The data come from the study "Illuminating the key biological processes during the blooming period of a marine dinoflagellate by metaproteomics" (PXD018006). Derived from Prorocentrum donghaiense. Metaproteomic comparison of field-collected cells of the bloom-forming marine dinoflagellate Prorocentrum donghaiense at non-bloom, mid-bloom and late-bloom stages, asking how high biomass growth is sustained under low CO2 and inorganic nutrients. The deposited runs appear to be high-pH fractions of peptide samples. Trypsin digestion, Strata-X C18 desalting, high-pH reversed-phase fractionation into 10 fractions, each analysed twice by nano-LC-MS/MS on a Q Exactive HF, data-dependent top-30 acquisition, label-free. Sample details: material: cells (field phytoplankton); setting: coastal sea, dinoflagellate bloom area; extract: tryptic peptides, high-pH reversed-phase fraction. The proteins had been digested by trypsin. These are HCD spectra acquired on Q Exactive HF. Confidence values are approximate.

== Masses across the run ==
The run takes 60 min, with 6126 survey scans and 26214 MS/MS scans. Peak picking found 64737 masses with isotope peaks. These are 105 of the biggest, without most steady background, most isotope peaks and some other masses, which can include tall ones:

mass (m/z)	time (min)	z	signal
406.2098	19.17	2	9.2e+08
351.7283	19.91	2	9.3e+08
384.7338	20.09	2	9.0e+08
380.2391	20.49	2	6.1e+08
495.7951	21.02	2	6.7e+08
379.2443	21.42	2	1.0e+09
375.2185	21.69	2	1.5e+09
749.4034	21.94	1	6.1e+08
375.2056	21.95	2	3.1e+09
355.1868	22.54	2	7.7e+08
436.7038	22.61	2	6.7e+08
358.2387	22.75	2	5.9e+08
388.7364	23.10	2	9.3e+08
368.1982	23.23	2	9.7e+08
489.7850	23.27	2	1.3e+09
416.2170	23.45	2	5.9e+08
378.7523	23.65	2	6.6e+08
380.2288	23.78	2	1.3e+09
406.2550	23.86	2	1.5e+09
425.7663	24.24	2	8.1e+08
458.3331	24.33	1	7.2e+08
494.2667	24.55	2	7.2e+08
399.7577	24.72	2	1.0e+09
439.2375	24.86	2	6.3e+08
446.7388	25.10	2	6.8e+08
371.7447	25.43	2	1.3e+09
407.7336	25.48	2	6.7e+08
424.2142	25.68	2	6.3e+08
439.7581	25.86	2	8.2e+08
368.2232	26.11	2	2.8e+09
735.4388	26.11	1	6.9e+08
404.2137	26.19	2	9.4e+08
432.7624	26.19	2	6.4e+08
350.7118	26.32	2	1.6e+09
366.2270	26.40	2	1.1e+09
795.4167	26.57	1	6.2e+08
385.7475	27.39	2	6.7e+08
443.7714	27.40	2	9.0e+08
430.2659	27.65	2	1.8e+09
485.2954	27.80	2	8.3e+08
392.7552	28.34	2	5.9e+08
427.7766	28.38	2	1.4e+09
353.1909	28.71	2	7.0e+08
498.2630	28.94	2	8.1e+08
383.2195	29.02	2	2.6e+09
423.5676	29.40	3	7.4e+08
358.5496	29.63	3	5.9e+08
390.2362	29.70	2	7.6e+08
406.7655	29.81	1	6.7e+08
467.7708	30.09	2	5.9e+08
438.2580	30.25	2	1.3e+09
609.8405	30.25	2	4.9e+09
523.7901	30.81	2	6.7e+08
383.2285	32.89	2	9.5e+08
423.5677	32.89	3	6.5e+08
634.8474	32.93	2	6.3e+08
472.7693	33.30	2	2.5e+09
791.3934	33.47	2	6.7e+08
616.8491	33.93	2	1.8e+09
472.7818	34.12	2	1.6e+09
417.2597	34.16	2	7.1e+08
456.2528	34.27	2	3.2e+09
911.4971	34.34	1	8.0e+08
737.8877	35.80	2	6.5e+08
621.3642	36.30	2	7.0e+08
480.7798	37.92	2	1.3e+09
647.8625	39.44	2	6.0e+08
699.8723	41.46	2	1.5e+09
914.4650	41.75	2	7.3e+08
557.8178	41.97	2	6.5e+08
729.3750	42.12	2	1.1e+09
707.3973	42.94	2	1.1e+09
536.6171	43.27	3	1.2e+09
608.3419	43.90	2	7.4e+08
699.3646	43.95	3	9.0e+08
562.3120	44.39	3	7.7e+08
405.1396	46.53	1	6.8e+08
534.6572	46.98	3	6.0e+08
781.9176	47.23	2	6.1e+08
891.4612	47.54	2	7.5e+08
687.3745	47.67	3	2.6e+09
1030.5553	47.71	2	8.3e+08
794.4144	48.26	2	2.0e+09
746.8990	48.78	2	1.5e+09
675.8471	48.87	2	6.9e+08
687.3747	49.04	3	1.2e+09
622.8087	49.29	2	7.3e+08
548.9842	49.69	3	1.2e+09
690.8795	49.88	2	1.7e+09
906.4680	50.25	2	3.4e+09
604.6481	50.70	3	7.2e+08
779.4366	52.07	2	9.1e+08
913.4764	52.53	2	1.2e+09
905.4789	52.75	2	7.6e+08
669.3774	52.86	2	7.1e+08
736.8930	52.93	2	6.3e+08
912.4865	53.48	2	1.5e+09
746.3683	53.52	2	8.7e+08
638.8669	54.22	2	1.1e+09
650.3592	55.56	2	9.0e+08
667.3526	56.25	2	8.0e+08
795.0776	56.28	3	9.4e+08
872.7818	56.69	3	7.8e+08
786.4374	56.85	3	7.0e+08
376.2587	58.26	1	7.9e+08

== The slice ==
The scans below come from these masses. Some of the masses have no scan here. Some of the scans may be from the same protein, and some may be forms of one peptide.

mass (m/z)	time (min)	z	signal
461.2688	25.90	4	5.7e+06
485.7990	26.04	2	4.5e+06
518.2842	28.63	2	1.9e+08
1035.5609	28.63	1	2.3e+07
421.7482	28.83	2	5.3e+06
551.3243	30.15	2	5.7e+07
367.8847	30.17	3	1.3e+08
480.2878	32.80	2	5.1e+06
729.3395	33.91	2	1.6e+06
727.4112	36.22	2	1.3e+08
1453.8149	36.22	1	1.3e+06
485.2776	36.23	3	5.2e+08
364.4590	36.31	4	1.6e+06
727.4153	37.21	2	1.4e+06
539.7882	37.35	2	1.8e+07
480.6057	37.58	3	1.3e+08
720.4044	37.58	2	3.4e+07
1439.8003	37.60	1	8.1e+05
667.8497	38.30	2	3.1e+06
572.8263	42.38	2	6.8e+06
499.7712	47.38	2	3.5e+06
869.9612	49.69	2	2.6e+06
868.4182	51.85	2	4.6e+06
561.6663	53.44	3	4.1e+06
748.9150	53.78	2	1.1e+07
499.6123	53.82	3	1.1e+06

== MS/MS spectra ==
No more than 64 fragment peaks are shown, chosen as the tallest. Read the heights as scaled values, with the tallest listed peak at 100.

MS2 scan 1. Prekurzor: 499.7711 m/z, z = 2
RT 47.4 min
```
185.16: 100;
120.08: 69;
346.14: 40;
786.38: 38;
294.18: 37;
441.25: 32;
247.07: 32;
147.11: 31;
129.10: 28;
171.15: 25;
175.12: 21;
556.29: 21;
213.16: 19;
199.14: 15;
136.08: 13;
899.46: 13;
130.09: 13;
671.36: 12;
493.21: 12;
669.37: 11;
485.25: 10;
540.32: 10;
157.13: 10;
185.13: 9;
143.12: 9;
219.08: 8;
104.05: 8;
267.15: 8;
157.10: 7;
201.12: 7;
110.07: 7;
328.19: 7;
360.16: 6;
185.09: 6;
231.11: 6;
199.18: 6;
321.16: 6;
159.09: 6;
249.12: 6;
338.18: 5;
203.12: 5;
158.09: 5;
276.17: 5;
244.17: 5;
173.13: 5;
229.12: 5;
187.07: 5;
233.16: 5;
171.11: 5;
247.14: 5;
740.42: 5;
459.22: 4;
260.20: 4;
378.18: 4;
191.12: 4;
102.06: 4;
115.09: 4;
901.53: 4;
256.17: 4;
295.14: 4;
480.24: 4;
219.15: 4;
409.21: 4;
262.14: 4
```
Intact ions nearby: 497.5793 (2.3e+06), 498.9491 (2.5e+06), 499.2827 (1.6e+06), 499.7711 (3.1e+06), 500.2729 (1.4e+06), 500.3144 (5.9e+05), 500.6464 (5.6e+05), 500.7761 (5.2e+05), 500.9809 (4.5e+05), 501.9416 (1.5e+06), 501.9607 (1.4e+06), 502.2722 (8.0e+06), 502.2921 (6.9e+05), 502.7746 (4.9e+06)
Assignment: VLDMVFFK
P(correct): 99%
Protein: Uncharacterized protein (PCOR1329_LOCUS66391, A0ABN9WDP5, Prorocentrum cordatum)
Matched peaks: y1 at 147.11; y2 at 294.18; y3 at 441.25; y4 at 540.32; y5 at 671.36; y6 at 786.38; y7 at 899.46; b2 at 213.16; b3 at 328.19; b4 at 459.22; y1-H2O at 129.10; y1-NH3 at 130.09; y2-H2O at 276.17; a2 at 185.16; LD-CO internal at 201.12; MV-CO internal at 203.12; DM-CO internal at 219.08; VF-CO internal at 219.15; LD internal at 229.12; MV internal at 231.11; DM internal at 247.07; VF internal at 247.14; FF-CO internal at 267.15; FF internal at 295.14; DMV internal at 346.14; LDM internal at 360.16; MVF internal at 378.18; DMVF internal at 493.21; imm M at 104.05; imm F at 120.08

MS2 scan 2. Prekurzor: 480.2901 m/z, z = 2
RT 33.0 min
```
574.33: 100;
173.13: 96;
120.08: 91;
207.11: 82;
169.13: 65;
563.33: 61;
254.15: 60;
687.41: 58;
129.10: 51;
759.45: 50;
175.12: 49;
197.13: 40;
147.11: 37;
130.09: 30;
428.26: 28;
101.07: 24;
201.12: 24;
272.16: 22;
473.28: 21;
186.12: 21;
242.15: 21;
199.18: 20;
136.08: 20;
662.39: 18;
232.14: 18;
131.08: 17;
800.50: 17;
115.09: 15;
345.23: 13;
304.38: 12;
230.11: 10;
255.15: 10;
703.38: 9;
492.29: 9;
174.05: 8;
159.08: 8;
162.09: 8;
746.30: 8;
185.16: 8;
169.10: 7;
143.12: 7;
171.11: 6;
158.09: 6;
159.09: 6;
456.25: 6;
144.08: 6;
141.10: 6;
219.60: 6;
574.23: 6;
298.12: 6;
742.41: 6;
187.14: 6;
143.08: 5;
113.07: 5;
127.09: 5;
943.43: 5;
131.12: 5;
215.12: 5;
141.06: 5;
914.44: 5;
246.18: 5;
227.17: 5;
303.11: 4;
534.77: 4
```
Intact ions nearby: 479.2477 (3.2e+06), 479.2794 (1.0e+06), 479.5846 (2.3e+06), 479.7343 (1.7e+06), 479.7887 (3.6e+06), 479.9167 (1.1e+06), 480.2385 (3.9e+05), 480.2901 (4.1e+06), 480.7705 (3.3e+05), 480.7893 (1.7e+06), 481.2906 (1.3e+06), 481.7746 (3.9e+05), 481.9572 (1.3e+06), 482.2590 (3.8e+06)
Assignment: ASLLTQIGR via the M+1 peak
P(correct): 99%
Protein: Centrosomal protein of 162 kDa (PCOR1329_LOCUS58076, A0ABN9VIM5, Prorocentrum cordatum)
Matched peaks: y1 at 175.12; y2 at 232.14; y3 at 345.23; y4 at 473.28; y5 at 574.33; y6 at 687.41; y7 at 800.50; b2 at 159.08; b3 at 272.16; y1-NH3 at 158.09; y2-NH3 at 215.12; y4-NH3 at 456.25; b2-H2O at 141.06; b3-H2O at 254.15; a2 at 131.08; imm Q at 101.07

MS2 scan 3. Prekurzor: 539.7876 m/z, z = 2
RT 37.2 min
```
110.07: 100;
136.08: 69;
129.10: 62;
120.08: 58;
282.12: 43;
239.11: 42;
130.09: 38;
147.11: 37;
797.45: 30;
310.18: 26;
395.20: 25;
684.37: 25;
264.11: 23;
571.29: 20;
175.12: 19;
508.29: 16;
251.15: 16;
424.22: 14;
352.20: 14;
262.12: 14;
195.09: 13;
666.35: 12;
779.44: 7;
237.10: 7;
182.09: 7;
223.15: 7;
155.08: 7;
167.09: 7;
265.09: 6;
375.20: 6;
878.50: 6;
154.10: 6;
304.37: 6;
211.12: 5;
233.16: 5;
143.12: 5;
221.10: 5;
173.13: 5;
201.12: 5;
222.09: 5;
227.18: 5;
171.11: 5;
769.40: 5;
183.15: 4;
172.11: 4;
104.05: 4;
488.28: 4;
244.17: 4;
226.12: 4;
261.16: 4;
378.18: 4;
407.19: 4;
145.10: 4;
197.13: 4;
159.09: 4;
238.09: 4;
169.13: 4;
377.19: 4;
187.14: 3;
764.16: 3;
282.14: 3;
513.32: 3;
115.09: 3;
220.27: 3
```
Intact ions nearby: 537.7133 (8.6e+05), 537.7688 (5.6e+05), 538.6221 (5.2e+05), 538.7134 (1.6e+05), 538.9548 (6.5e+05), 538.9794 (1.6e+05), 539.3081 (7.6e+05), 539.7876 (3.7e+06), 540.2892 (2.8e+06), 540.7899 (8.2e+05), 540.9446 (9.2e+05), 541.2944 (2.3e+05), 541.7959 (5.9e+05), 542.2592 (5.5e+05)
Assignment: [Carbamyl]-THLIFNYK
P(correct): 85%
Protein: Calreticulin (PCOR1329_LOCUS6766, A0ABN9PZZ3, Prorocentrum cordatum)
Matched peaks: y1 at 147.11; y2 at 310.18; y3 at 424.22; y4 at 571.29; y5 at 684.37; y6 at 797.45; b2 at 282.12; b3 at 395.20; b4 at 508.29; b6 at 769.40; y1-H2O at 129.10; y1-NH3 at 130.09; b2-H2O at 264.11; b3-H2O at 377.19; HL-CO internal at 223.15; LI internal at 227.18; IF-CO internal at 233.16; HL internal at 251.15; IF internal at 261.16; FN internal at 262.12; IFN internal at 375.20; imm H at 110.07; imm F at 120.08; imm Y at 136.08

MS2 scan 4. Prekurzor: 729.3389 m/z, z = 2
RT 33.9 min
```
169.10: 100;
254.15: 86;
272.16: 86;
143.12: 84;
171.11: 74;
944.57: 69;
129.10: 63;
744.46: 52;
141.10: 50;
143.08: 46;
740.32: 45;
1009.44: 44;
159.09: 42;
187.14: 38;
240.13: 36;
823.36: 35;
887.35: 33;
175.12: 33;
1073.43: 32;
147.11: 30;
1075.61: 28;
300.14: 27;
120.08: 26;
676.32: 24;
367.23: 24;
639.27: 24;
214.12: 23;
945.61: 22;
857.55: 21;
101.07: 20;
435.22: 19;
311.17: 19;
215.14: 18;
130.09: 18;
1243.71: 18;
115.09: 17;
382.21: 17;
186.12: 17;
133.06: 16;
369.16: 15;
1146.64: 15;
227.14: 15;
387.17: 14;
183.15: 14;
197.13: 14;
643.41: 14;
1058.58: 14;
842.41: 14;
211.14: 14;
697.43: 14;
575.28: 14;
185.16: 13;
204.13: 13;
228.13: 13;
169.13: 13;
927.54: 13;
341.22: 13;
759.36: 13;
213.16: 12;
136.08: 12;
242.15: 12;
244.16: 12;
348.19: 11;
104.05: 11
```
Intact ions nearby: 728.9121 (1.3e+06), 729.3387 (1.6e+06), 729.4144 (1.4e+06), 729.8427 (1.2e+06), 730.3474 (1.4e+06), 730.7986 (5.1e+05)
Assignment: GITLWM[Oxidation]TGM[Oxidation]SGSGK
P(correct): 99%
Protein: Adenylyl-sulfate kinase (PCOR1329_LOCUS29596, A0ABN9SHM9, Prorocentrum cordatum)
Matched peaks: y1 at 147.11; y2 at 204.13; y4 at 348.19; y5 at 435.22; y7 at 639.27; y8 at 740.32; y9 at 887.35; y10 at 1073.43; b2 at 171.11; b3 at 272.16; y1-H2O at 129.10; y1-NH3 at 130.09; y2-H2O at 186.12; y7-CH4SO at 575.28; y8-CH4SO at 676.32; y9-CH4SO at 823.36; y10-CH4SO at 1009.44; b3-H2O at 254.15; b4-H2O at 367.23; a2 at 143.12; a3 at 244.16; imm M at 104.05; imm W at 159.09

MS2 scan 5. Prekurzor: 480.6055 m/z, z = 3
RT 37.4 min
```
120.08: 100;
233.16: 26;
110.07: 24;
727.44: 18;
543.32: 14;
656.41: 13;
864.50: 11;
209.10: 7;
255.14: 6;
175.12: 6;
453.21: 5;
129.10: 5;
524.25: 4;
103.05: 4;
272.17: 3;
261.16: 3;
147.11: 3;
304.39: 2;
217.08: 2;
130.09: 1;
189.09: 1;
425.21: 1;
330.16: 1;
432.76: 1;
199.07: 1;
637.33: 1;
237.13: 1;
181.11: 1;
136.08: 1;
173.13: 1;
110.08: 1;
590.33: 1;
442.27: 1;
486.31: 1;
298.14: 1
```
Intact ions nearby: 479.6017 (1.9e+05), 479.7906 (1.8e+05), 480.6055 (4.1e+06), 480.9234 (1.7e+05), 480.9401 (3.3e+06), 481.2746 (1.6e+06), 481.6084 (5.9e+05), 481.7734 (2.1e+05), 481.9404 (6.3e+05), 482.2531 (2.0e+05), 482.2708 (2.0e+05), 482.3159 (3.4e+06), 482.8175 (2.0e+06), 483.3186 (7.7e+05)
Assignment: FLDTVHAIGTLPR
P(correct): 99%
Protein: a variant or close relative of DUF1015 domain-containing protein (PCOR1329_LOCUS25043, A0ABN9S343, Prorocentrum cordatum)
Matched peaks: y1 at 175.12; y2 at 272.17; y4 at 486.31; y5 at 543.32; y6 at 656.41; y7 at 727.44; y8 at 864.50; y8++ at 432.76; y11++ at 590.33; b2 at 261.16; y2-NH3 at 255.14; a2 at 233.16; HA-CO internal at 181.11; DT-CO internal at 189.09; DT-H2O internal at 199.07; HA internal at 209.10; DT internal at 217.08; VH internal at 237.13; LDT internal at 330.16; DTVH internal at 453.21; imm H at 110.07; imm F at 120.08

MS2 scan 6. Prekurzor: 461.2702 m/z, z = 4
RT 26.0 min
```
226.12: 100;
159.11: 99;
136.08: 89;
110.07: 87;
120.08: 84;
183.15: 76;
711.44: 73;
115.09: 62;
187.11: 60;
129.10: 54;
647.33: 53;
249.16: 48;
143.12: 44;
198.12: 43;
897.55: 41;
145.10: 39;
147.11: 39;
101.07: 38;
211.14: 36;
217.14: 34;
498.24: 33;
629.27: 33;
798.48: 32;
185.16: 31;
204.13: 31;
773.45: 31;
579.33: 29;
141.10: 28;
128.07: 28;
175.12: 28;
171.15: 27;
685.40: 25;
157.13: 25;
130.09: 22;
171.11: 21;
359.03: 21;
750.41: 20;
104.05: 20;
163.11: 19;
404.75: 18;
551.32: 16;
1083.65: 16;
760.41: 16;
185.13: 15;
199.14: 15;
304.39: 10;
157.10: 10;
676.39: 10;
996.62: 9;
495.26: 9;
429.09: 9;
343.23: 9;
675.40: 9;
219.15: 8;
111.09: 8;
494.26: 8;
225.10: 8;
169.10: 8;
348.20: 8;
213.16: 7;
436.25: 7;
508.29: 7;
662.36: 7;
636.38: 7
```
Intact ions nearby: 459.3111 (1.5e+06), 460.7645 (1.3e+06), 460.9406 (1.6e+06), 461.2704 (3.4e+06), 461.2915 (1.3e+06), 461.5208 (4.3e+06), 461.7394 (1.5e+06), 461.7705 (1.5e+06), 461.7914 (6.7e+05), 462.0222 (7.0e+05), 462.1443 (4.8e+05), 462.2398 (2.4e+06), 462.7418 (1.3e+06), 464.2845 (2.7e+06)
Assignment: VSPQPIHSVVIVRPEGK
P(correct): 99%
Protein: DUF1015 domain-containing protein (PCOR1329_LOCUS25043, A0ABN9S343, Prorocentrum cordatum)
Matched peaks: y1 at 147.11; y2 at 204.13; y6 at 685.40; y7 at 798.48; y8 at 897.55; y9 at 996.62; y10 at 1083.65; b2 at 187.11; b11++ at 579.33; y1-H2O at 129.10; y1-NH3 at 130.09; b2-H2O at 169.10; a2 at 159.11; PIH internal at 348.20; imm Q at 101.07; imm H at 110.07

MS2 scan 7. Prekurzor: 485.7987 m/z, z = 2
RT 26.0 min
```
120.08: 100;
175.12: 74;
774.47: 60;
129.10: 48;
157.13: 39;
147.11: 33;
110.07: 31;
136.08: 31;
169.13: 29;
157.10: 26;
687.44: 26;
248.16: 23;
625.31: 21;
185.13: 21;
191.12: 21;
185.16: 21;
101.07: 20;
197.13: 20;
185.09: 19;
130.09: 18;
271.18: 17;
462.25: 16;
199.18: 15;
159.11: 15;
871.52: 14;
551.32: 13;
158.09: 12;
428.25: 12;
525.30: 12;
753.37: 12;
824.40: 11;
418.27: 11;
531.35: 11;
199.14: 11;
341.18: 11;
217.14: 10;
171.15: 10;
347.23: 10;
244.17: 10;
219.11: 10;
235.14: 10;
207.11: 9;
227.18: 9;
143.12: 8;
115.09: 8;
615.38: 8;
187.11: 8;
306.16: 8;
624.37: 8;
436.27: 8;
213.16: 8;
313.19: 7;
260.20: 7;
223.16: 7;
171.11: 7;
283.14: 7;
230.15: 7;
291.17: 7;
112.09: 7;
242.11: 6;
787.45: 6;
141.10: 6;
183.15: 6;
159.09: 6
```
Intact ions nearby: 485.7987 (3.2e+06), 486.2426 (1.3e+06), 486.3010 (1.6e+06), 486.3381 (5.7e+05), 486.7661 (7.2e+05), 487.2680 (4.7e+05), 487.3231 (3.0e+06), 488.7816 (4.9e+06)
Assignment: VPSGVLAVTK
P(correct): 99%
Protein: Chlorophyll a-b binding protein, chloroplastic (PCOR1329_LOCUS68451, A0ABN9WLA4, Prorocentrum cordatum)
Matched peaks: y1 at 147.11; y2 at 248.16; y3 at 347.23; y4 at 418.27; y5 at 531.35; y7 at 687.44; y8 at 774.47; y9 at 871.52; y9++ at 436.27; b2 at 197.13; b4 at 341.18; b7 at 624.37; y1-H2O at 129.10; y1-NH3 at 130.09; y2-H2O at 230.15; a2 at 169.13; a4 at 313.19; PSG internal at 242.11; PSGVLA internal at 525.30

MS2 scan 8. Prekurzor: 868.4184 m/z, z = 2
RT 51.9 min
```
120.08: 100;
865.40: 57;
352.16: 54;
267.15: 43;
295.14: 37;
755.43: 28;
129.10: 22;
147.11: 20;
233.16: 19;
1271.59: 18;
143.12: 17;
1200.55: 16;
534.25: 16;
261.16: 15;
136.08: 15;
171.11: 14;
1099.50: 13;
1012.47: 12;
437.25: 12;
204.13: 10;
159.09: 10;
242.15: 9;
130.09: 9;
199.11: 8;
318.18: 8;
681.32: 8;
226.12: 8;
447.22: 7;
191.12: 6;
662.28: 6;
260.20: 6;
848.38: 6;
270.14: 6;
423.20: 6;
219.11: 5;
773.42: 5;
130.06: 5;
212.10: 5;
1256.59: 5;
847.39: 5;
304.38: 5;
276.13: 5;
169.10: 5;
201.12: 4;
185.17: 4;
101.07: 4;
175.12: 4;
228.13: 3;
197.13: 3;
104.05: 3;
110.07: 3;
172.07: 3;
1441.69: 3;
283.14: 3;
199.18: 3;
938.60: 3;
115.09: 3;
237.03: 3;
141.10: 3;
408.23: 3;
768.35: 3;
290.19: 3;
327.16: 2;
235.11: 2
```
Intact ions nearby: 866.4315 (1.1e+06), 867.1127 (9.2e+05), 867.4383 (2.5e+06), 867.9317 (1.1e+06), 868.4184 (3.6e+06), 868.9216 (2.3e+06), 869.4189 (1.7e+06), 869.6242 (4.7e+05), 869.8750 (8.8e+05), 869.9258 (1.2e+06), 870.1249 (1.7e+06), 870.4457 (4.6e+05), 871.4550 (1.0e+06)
Assignment: FFGIATSFPSFSNEGK
P(correct): 99%
Protein: Calreticulin (PCOR1329_LOCUS6766, A0ABN9PZZ3, Prorocentrum cordatum)
Matched peaks: y1 at 147.11; y2 at 204.13; y4 at 447.22; y5 at 534.25; y6 at 681.32; y7 at 768.35; y8 at 865.40; y9 at 1012.47; y10 at 1099.50; y11 at 1200.55; y12 at 1271.59; y14 at 1441.69; b2 at 295.14; b3 at 352.16; y1-H2O at 129.10; y1-NH3 at 130.09; y8-H2O at 847.39; y8-NH3 at 848.38; a2 at 267.15; GI-CO internal at 143.12; GI internal at 171.11; SF internal at 235.11; GIA internal at 242.15; FGI internal at 318.18; PSFSNE internal at 662.28; imm F at 120.08

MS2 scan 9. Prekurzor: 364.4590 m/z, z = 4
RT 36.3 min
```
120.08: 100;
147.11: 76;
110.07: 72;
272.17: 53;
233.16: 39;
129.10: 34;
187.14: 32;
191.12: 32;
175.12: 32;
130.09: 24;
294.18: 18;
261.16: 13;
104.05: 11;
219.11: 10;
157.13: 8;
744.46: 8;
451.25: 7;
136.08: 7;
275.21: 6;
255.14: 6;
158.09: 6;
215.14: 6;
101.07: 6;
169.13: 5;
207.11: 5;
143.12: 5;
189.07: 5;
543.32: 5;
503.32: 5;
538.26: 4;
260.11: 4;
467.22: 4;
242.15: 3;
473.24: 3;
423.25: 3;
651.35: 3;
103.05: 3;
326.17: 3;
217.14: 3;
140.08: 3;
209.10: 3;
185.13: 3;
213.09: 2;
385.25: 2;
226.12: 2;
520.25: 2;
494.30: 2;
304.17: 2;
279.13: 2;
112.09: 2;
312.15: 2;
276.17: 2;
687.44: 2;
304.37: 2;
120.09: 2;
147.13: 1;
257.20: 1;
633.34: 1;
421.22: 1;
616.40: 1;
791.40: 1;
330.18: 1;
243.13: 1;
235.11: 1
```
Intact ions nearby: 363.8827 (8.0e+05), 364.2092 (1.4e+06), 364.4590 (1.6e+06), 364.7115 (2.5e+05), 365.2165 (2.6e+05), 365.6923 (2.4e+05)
Assignment: FLETVHAIGTLPR via the M+1 peak
P(correct): 60%
Protein: DUF1015 domain-containing protein (PCOR1329_LOCUS25043, A0ABN9S343, Prorocentrum cordatum), if the peptide is right
Matched peaks: y1 at 175.12; y2 at 272.17; y3 at 385.25; y5 at 543.32; b2 at 261.16; y1-NH3 at 158.09; y2-NH3 at 255.14; b4-H2O at 473.24; a2 at 233.16; AI-CO internal at 157.13; AI internal at 185.13; TL-CO internal at 187.14; HA internal at 209.10; TL internal at 215.14; AIG internal at 242.15; LE internal at 243.13; ETVH internal at 467.22; imm H at 110.07; imm R-NH3 at 112.09; imm F at 120.08

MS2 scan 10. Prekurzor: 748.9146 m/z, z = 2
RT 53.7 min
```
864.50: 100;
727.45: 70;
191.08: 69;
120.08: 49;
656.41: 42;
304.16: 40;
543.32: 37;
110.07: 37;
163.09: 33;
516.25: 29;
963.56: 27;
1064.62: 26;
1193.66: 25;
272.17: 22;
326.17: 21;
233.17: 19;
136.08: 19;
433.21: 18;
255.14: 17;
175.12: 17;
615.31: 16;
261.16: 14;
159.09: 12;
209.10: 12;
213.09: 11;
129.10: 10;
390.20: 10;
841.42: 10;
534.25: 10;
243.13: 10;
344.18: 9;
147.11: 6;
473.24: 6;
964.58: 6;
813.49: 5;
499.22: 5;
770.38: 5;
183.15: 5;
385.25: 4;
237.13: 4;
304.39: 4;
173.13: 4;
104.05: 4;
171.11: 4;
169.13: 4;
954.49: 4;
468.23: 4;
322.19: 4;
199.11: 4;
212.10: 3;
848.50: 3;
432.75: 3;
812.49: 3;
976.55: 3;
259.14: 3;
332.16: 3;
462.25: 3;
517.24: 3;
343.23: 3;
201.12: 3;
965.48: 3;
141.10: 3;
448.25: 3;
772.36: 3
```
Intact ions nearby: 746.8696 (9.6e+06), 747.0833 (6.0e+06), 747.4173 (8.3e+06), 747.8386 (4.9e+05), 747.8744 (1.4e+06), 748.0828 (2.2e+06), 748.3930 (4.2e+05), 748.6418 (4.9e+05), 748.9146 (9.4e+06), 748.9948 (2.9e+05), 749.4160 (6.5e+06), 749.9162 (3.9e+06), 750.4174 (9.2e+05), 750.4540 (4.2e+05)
Assignment: [Carbamyl]-FLETVHAIGTLPR
P(correct): 90%
Protein: DUF1015 domain-containing protein (PCOR1329_LOCUS25043, A0ABN9S343, Prorocentrum cordatum)
Matched peaks: y1 at 175.12; y2 at 272.17; y3 at 385.25; y5 at 543.32; y6 at 656.41; y7 at 727.45; y8 at 864.50; y8++ at 432.75; y9 at 963.56; y10 at 1064.62; y11 at 1193.66; b1 at 191.08; b2 at 304.16; b3 at 433.21; b4 at 534.25; b6 at 770.38; b7 at 841.42; b8 at 954.49; y2-NH3 at 255.14; b4-H2O at 516.25; b5-H2O at 615.31; a1 at 163.09; IG internal at 171.11; TV-CO internal at 173.13; TV internal at 201.12; HA internal at 209.10; VH internal at 237.13; LE internal at 243.13; HAI internal at 322.19; LET-H2O internal at 326.17; LET internal at 344.18; imm H at 110.07; imm F at 120.08

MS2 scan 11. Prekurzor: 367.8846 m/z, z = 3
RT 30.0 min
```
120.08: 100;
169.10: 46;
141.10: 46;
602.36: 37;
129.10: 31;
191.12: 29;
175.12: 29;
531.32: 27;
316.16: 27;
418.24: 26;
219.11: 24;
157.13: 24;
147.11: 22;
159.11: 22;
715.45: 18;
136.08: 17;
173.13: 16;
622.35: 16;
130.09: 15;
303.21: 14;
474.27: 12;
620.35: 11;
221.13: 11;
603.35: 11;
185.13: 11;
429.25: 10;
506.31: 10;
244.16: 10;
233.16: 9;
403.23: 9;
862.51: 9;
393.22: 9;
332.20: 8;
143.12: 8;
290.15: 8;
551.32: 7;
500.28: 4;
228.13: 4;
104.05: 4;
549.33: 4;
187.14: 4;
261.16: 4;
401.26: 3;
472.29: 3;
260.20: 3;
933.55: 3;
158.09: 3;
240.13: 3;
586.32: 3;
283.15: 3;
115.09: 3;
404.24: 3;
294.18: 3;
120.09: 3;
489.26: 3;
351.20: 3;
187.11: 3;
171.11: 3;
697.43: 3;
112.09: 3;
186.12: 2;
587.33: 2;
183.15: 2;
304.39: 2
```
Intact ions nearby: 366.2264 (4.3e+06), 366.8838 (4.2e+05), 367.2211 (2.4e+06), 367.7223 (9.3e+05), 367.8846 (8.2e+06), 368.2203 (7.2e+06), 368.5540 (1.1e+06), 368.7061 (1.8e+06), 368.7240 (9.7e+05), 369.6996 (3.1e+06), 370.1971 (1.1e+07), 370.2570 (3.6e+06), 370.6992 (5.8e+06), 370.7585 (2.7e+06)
Assignment: APAFLALDRK
P(correct): 99%
Protein: DUF1015 domain-containing protein (PCOR1329_LOCUS25043, A0ABN9S343, Prorocentrum cordatum)
Matched peaks: y1 at 147.11; y2 at 303.21; y3 at 418.24; y4 at 531.32; y5 at 602.36; y6 at 715.45; y7 at 862.51; y8 at 933.55; b2 at 169.10; b3 at 240.13; b5 at 500.28; y1-H2O at 129.10; y1-NH3 at 130.09; y6-H2O at 697.43; a2 at 141.10; a5 at 472.29; LA-CO internal at 157.13; LA internal at 185.13; AF-CO internal at 191.12; AF internal at 219.11; FL-CO internal at 233.16; FL internal at 261.16; PAF internal at 316.16; AFL internal at 332.20; AFLA internal at 403.23; PAFL internal at 429.25; imm R-NH3 at 112.09; imm F at 120.08

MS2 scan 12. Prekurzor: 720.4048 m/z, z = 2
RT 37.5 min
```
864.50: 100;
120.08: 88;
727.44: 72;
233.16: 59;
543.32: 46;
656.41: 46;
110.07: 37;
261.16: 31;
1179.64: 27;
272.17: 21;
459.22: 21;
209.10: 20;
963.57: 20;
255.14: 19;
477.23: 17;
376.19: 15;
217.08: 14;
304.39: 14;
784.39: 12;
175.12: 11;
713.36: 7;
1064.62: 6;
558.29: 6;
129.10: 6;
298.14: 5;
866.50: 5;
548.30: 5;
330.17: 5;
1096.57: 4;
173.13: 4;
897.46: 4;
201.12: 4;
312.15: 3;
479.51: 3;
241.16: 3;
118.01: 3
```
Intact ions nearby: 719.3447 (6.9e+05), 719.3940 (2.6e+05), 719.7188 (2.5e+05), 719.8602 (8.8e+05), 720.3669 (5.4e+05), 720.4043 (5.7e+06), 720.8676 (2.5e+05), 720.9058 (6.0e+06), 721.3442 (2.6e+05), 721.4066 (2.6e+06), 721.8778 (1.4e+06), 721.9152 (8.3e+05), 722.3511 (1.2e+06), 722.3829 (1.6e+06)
Same neutral mass as scan 5, in a different charge state and at about the same time. The peaks in common include scan 5's b2, y1, y2, y5, y6, y7 and y8.
Assignment: FLDTVHAIGTLPR
P(correct): 99%
Protein: a variant or close relative of DUF1015 domain-containing protein (PCOR1329_LOCUS25043, A0ABN9S343, Prorocentrum cordatum)
Matched peaks: y1 at 175.12; y2 at 272.17; y5 at 543.32; y6 at 656.41; y7 at 727.44; y8 at 864.50; y9 at 963.57; y10 at 1064.62; y11 at 1179.64; b2 at 261.16; b3 at 376.19; b4 at 477.23; b6 at 713.36; b7 at 784.39; y2-NH3 at 255.14; b4-H2O at 459.22; b5-H2O at 558.29; a2 at 233.16; TV-CO internal at 173.13; TV internal at 201.12; HA internal at 209.10; DT internal at 217.08; LDT-H2O internal at 312.15; LDT internal at 330.17; imm H at 110.07; imm F at 120.08

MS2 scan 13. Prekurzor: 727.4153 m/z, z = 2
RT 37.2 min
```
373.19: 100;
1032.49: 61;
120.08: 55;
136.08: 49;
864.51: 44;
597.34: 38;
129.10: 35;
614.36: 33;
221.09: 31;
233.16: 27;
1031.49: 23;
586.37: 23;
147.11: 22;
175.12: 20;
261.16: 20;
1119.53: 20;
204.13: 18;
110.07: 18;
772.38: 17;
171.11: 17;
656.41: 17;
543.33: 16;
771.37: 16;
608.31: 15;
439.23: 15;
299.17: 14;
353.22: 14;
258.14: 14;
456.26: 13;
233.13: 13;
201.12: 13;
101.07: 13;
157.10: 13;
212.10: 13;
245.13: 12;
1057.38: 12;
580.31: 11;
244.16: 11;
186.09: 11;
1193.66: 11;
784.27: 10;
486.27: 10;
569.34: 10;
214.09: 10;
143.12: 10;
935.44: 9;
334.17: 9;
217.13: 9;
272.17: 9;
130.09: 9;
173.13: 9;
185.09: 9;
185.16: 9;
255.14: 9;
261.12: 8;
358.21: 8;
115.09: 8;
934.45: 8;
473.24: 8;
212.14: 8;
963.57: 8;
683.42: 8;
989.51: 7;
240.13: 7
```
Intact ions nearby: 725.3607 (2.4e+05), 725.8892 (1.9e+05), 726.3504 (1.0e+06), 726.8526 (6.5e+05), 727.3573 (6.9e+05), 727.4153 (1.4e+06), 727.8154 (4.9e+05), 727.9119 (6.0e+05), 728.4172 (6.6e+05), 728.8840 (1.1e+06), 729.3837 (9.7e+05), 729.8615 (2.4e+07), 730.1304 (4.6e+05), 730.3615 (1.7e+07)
Compared with scan 10, this peptide measures about 43.00 Da lighter. Shared peaks include scan 10's y1, y2, y5, y6, y8, y9 and y11. Moved by the same mass: that scan's b2 to 261.16.
Assignment: FLETVHAIGTLPR
P(correct): 90%
Protein: DUF1015 domain-containing protein (PCOR1329_LOCUS25043, A0ABN9S343, Prorocentrum cordatum)
Matched peaks: y1 at 175.12; y2 at 272.17; y5 at 543.33; y6 at 656.41; y8 at 864.51; y9 at 963.57; y11 at 1193.66; y11++ at 597.34; b2 at 261.16; y2-NH3 at 255.14; b4-H2O at 473.24; a2 at 233.16; imm H at 110.07; imm F at 120.08

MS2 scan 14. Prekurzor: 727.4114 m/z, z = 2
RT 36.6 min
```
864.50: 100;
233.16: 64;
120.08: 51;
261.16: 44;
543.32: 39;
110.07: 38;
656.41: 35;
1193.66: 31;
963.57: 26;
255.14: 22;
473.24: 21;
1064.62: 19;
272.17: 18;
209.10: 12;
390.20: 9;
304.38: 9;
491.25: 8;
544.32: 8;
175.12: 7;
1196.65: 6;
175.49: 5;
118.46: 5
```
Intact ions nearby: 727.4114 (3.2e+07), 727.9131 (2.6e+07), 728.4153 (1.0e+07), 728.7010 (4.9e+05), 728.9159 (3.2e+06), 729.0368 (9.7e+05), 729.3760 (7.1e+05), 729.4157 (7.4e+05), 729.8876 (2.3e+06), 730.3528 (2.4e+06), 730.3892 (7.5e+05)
The same precursor as scan 13. The peaks in common include that scan's b2, y1, y2, y5, y6, y8, y9 and y11.
Assignment: FLETVHAIGTLPR
P(correct): 99%
Protein: DUF1015 domain-containing protein (PCOR1329_LOCUS25043, A0ABN9S343, Prorocentrum cordatum)
Matched peaks: y1 at 175.12; y2 at 272.17; y5 at 543.32; y6 at 656.41; y8 at 864.50; y9 at 963.57; y10 at 1064.62; y11 at 1193.66; b2 at 261.16; b3 at 390.20; b4 at 491.25; y2-NH3 at 255.14; b4-H2O at 473.24; a2 at 233.16; HA internal at 209.10; imm H at 110.07; imm F at 120.08

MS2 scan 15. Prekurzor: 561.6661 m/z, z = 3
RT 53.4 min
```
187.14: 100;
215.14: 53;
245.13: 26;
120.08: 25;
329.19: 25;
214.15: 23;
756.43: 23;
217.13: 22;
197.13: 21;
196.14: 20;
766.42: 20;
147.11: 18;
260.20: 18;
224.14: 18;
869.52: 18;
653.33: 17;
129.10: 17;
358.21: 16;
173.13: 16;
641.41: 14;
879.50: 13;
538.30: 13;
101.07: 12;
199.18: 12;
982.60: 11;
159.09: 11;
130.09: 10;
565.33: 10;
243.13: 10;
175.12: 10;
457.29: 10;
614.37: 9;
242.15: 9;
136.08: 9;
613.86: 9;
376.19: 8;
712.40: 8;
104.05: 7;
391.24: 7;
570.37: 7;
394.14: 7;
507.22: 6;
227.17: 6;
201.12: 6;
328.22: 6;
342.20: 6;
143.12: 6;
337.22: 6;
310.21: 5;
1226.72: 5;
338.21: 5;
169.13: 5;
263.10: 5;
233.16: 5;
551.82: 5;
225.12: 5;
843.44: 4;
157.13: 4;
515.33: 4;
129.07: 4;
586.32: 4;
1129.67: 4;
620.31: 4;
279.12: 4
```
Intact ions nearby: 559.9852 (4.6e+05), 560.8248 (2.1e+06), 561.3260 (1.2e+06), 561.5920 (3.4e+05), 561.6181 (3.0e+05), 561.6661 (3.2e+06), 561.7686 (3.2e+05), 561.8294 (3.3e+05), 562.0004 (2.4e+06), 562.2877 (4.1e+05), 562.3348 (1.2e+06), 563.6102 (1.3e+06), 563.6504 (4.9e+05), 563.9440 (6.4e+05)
Assignment: TLLEPFLLDALKPGR
P(correct): 99%
Protein: HEAT repeat-containing protein 1 (PCOR1329_LOCUS77509, A0ABN9XNJ7, Prorocentrum cordatum)
Matched peaks: y1 at 175.12; y3 at 329.19; y4 at 457.29; y5 at 570.37; y6 at 641.41; y7 at 756.43; y8 at 869.52; y9 at 982.60; y10 at 1129.67; y10++ at 565.33; y11++ at 613.86; b2 at 215.14; b3 at 328.22; b2-H2O at 197.13; b3-H2O at 310.21; a2 at 187.14; LL-CO internal at 199.18; PF-CO internal at 217.13; LE-H2O internal at 225.12; LL internal at 227.17; LE internal at 243.13; PF internal at 245.13; LLD internal at 342.20; PFL internal at 358.21; PFLLD internal at 586.32; imm F at 120.08

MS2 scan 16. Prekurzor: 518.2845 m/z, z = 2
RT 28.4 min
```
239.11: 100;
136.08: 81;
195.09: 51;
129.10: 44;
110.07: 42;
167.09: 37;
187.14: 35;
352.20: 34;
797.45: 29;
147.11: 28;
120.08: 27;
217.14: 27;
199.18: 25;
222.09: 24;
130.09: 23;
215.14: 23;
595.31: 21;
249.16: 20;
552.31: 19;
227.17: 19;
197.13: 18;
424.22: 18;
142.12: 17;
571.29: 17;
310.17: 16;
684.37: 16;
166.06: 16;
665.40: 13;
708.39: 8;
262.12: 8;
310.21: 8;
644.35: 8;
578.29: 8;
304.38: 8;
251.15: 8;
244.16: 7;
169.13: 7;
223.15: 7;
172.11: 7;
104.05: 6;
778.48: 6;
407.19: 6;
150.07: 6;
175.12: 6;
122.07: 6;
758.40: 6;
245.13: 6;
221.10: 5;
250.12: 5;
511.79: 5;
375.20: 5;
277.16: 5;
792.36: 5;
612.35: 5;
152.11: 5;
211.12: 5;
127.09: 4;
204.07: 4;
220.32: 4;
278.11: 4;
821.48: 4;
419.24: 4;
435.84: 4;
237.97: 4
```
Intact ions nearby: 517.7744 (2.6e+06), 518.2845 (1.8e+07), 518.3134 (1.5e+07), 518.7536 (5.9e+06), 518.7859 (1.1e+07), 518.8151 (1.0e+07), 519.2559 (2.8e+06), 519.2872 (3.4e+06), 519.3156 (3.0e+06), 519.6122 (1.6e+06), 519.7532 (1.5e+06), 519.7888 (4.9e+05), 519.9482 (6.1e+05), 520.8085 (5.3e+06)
Compared with scan 3, the neutral mass is about 43.01 Da lighter. The peaks in common include scan 3's y1, y2, y3, y4, y5 and y6. Shifted by that mass: that scan's b2 to 239.11, b3 to 352.20.
Assignment: THLIFNYK
P(correct): 99%
Protein: Calreticulin (PCOR1329_LOCUS6766, A0ABN9PZZ3, Prorocentrum cordatum)
Matched peaks: y1 at 147.11; y2 at 310.17; y3 at 424.22; y4 at 571.29; y5 at 684.37; y6 at 797.45; b2 at 239.11; b3 at 352.20; b5 at 612.35; y1-H2O at 129.10; y1-NH3 at 130.09; y3-NH3 at 407.19; b2-H2O at 221.10; a2 at 211.12; LI-CO internal at 199.18; HL-CO internal at 223.15; LI internal at 227.17; NY-CO internal at 250.12; HL internal at 251.15; FN internal at 262.12; NY internal at 278.11; IFN internal at 375.20; imm H at 110.07; imm F at 120.08; imm Y at 136.08

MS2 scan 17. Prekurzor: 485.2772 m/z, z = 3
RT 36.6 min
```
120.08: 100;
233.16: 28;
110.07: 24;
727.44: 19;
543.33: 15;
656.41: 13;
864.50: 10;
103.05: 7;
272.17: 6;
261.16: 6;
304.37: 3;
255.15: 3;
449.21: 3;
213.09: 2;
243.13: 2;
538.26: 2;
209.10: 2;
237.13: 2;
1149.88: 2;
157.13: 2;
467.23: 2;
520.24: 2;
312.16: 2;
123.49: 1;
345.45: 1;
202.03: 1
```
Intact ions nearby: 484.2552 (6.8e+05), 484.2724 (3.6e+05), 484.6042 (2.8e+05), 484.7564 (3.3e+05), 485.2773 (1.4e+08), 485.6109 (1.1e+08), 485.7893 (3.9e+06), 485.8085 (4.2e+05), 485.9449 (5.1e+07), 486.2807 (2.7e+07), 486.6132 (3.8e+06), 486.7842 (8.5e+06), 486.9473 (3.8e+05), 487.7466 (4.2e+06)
The same neutral mass as scan 14, at another charge and at about the same time. The peaks in common include scan 14's b2, y2, y5, y6 and y8.
Assignment: FLETVHAIGTLPR
P(correct): 99%
Protein: DUF1015 domain-containing protein (PCOR1329_LOCUS25043, A0ABN9S343, Prorocentrum cordatum)
Matched peaks: y2 at 272.17; y5 at 543.33; y6 at 656.41; y7 at 727.44; y8 at 864.50; b2 at 261.16; y2-NH3 at 255.15; a2 at 233.16; HA internal at 209.10; VH internal at 237.13; LE internal at 243.13; ETVH internal at 467.23; imm H at 110.07; imm F at 120.08

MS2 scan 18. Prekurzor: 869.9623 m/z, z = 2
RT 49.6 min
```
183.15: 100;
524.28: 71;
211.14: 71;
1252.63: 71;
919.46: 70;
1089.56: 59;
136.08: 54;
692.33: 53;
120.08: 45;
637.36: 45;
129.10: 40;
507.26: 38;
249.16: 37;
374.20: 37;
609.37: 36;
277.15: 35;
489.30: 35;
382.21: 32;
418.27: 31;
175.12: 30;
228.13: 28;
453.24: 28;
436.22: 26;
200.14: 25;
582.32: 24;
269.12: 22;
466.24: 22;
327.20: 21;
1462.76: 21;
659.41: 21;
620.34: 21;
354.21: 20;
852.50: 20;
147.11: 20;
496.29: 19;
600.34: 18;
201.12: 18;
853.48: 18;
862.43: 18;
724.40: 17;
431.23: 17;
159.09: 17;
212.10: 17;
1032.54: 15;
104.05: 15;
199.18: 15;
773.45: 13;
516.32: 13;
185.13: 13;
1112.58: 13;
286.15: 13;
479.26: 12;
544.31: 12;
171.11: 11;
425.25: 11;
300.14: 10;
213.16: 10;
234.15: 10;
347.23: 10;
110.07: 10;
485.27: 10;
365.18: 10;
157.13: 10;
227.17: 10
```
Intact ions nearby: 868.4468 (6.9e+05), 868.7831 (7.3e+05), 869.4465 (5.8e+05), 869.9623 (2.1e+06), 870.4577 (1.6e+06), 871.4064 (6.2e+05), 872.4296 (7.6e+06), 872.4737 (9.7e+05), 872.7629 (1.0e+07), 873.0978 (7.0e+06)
Assignment: IYPIYGLGGLPEGFSR
P(correct): 99%
Protein: Rab GDP dissociation inhibitor (PCOR1329_LOCUS76964, A0ABN9XLT7, Prorocentrum cordatum)
Matched peaks: y1 at 175.12; y4 at 466.24; y6 at 692.33; y8 at 862.43; y9 at 919.46; y10 at 1032.54; y11 at 1089.56; y12 at 1252.63; y14 at 1462.76; b2 at 277.15; b3 at 374.20; a2 at 249.16; GLG internal at 228.13; PIYG internal at 431.23; PIYGL internal at 544.31; imm F at 120.08; imm Y at 136.08

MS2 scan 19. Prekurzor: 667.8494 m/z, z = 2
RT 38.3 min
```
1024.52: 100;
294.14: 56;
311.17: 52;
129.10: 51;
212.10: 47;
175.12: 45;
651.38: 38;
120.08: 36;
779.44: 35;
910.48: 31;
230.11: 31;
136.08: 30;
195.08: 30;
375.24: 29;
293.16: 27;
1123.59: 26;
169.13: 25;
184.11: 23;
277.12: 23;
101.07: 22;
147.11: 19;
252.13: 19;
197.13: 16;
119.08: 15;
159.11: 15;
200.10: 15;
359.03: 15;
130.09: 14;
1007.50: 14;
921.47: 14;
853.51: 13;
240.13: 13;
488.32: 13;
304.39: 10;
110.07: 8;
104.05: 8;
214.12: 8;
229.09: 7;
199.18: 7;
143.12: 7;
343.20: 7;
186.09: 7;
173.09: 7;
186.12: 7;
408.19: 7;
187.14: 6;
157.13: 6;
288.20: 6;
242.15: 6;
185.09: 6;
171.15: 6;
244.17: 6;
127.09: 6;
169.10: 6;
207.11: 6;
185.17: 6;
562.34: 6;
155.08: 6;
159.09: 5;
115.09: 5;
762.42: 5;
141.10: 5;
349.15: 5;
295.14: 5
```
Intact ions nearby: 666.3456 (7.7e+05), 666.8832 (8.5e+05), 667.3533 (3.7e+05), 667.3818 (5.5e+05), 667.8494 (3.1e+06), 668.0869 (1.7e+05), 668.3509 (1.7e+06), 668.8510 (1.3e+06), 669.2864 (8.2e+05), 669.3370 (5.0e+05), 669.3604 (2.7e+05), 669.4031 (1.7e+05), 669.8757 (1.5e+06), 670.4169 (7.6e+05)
Assignment: NPVNMQYLSIR
P(correct): 99%
Protein: Sm domain-containing protein (PCOR1329_LOCUS12361, A0ABN9QM11, Prorocentrum cordatum)
Matched peaks: y1 at 175.12; y2 at 288.20; y3 at 375.24; y4 at 488.32; y5 at 651.38; y6 at 779.44; y7 at 910.48; y8 at 1024.52; y9 at 1123.59; b2 at 212.10; b3 at 311.17; y6-NH3 at 762.42; y8-NH3 at 1007.50; b2-NH3 at 195.08; b3-H2O at 293.16; b3-NH3 at 294.14; b4-NH3 at 408.19; a2 at 184.11; PV-CO internal at 169.13; VN-CO internal at 186.12; PV internal at 197.13; VN internal at 214.12; imm Q at 101.07; imm M at 104.05; imm Y at 136.08

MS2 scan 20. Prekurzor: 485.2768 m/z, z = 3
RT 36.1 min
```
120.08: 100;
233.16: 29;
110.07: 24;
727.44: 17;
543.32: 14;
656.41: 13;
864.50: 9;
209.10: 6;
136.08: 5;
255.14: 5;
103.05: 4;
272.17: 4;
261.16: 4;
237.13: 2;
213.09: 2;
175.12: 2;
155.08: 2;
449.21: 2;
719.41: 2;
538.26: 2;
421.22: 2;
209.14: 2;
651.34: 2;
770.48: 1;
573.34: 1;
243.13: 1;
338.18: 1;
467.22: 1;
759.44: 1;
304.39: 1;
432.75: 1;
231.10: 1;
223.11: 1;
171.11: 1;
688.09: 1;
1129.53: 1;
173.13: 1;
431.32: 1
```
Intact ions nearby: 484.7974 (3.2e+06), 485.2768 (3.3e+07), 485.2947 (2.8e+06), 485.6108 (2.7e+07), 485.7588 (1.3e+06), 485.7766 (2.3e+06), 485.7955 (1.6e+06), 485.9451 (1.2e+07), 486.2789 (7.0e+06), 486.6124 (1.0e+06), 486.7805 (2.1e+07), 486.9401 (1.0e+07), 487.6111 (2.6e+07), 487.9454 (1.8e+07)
Same neutral mass as scan 14, in a different charge state. Recurring here: scan 14's b2, y1, y2, y5, y6 and y8.
Assignment: FLETVHAIGTLPR
P(correct): 99%
Protein: DUF1015 domain-containing protein (PCOR1329_LOCUS25043, A0ABN9S343, Prorocentrum cordatum)
Matched peaks: y1 at 175.12; y2 at 272.17; y5 at 543.32; y6 at 656.41; y7 at 727.44; y8 at 864.50; y8++ at 432.75; b2 at 261.16; y2-NH3 at 255.14; a2 at 233.16; IG internal at 171.11; HA internal at 209.10; VH-CO internal at 209.14; ET-H2O internal at 213.09; ET internal at 231.10; VH internal at 237.13; LE internal at 243.13; TVH internal at 338.18; ETVH internal at 467.22; imm H at 110.07; imm F at 120.08

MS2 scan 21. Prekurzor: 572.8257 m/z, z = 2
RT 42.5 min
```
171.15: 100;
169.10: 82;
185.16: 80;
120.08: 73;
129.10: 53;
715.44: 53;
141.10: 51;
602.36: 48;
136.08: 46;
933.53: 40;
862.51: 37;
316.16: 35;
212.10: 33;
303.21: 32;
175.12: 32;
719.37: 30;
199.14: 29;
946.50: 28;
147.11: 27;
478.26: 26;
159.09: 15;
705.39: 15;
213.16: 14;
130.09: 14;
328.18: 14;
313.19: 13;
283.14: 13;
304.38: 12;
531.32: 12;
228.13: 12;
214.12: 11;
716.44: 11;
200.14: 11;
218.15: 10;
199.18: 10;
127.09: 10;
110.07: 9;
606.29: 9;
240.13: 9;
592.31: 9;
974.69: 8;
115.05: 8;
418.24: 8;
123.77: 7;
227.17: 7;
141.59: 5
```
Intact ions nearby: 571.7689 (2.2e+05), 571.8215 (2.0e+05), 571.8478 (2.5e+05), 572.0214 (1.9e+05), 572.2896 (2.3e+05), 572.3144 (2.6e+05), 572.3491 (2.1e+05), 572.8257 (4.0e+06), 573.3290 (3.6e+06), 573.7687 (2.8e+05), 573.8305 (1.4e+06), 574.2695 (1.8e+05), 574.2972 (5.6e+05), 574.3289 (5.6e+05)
Relative to scan 11, the neutral mass is about 43.00 Da heavier. Shared peaks include scan 11's y1, y2, y3, y4, y5, y6 and y7. Shifted by that mass: scan 11's b2 to 212.10, b3 to 283.14.
Assignment: [Carbamyl]-APAFLALDRK
P(correct): 85%
Protein: DUF1015 domain-containing protein (PCOR1329_LOCUS25043, A0ABN9S343, Prorocentrum cordatum)
Matched peaks: y1 at 147.11; y2 at 303.21; y3 at 418.24; y4 at 531.32; y5 at 602.36; y6 at 715.44; y7 at 862.51; b1 at 115.05; b2 at 212.10; b3 at 283.14; y1-H2O at 129.10; y1-NH3 at 130.09; PAF internal at 316.16; imm F at 120.08

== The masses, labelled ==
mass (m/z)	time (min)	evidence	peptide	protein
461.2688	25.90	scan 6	VSPQPIHSVVIVRPEGK	DUF1015 domain-containing protein (A0ABN9S343)
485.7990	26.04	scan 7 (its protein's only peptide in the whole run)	VPSGVLAVTK	Chlorophyll a-b binding protein, chloroplastic (A0ABN9WLA4) (rests on one peptide)
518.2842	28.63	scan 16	THLIFNYK	Calreticulin (A0ABN9PZZ3)
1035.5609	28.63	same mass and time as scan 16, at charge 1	THLIFNYK	Calreticulin (A0ABN9PZZ3)
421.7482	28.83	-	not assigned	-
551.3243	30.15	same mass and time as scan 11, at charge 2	APAFLALDRK	DUF1015 domain-containing protein (A0ABN9S343)
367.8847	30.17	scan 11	APAFLALDRK	DUF1015 domain-containing protein (A0ABN9S343)
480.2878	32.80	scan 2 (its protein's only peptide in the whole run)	ASLLTQIGR via the M+1 peak	Centrosomal protein of 162 kDa (A0ABN9VIM5) (rests on one peptide)
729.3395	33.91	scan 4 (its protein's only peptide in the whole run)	GITLWM[Oxidation]TGM[Oxidation]SGSGK	Adenylyl-sulfate kinase (A0ABN9SHM9) (rests on one peptide)
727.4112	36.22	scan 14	FLETVHAIGTLPR	DUF1015 domain-containing protein (A0ABN9S343)
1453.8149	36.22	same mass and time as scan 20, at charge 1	FLETVHAIGTLPR	DUF1015 domain-containing protein (A0ABN9S343)
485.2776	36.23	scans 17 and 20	FLETVHAIGTLPR	DUF1015 domain-containing protein (A0ABN9S343)
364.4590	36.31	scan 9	FLETVHAIGTLPR via the M+1 peak (uncertain)	DUF1015 domain-containing protein (A0ABN9S343), if the peptide is right
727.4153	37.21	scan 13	FLETVHAIGTLPR	DUF1015 domain-containing protein (A0ABN9S343)
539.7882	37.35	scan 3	[Carbamyl]-THLIFNYK	Calreticulin (A0ABN9PZZ3)
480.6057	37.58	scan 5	FLDTVHAIGTLPR	a variant or close relative of DUF1015 domain-containing protein (A0ABN9S343)
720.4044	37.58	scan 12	FLDTVHAIGTLPR	a variant or close relative of DUF1015 domain-containing protein (A0ABN9S343)
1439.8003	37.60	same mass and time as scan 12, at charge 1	FLDTVHAIGTLPR	a variant or close relative of DUF1015 domain-containing protein (A0ABN9S343)
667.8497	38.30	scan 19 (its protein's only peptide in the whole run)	NPVNMQYLSIR	Sm domain-containing protein (A0ABN9QM11) (rests on one peptide)
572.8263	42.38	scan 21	[Carbamyl]-APAFLALDRK	DUF1015 domain-containing protein (A0ABN9S343)
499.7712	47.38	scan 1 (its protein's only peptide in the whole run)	VLDMVFFK	Uncharacterized protein (A0ABN9WDP5) (rests on one peptide)
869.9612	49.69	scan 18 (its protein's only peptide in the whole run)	IYPIYGLGGLPEGFSR	Rab GDP dissociation inhibitor (A0ABN9XLT7) (rests on one peptide)
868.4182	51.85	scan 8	FFGIATSFPSFSNEGK	Calreticulin (A0ABN9PZZ3)
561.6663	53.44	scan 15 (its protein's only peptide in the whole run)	TLLEPFLLDALKPGR	HEAT repeat-containing protein 1 (A0ABN9XNJ7) (rests on one peptide)
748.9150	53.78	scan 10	[Carbamyl]-FLETVHAIGTLPR	DUF1015 domain-containing protein (A0ABN9S343)
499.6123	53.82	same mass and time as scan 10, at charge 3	[Carbamyl]-FLETVHAIGTLPR	DUF1015 domain-containing protein (A0ABN9S343)

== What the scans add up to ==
- Scans 3, 8 and 16: 2 peptides of Calreticulin (PCOR1329_LOCUS6766, A0ABN9PZZ3, Prorocentrum cordatum). These scans cover residues 72-87 and 141-148 of its 390 residues.
- Scans 5, 6, 10, 11, 12, 13, 14, 17, 20 and 21: 4 peptides of DUF1015 domain-containing protein (PCOR1329_LOCUS25043, A0ABN9S343, Prorocentrum cordatum) or of its close relatives. Scan 9 may belong here too.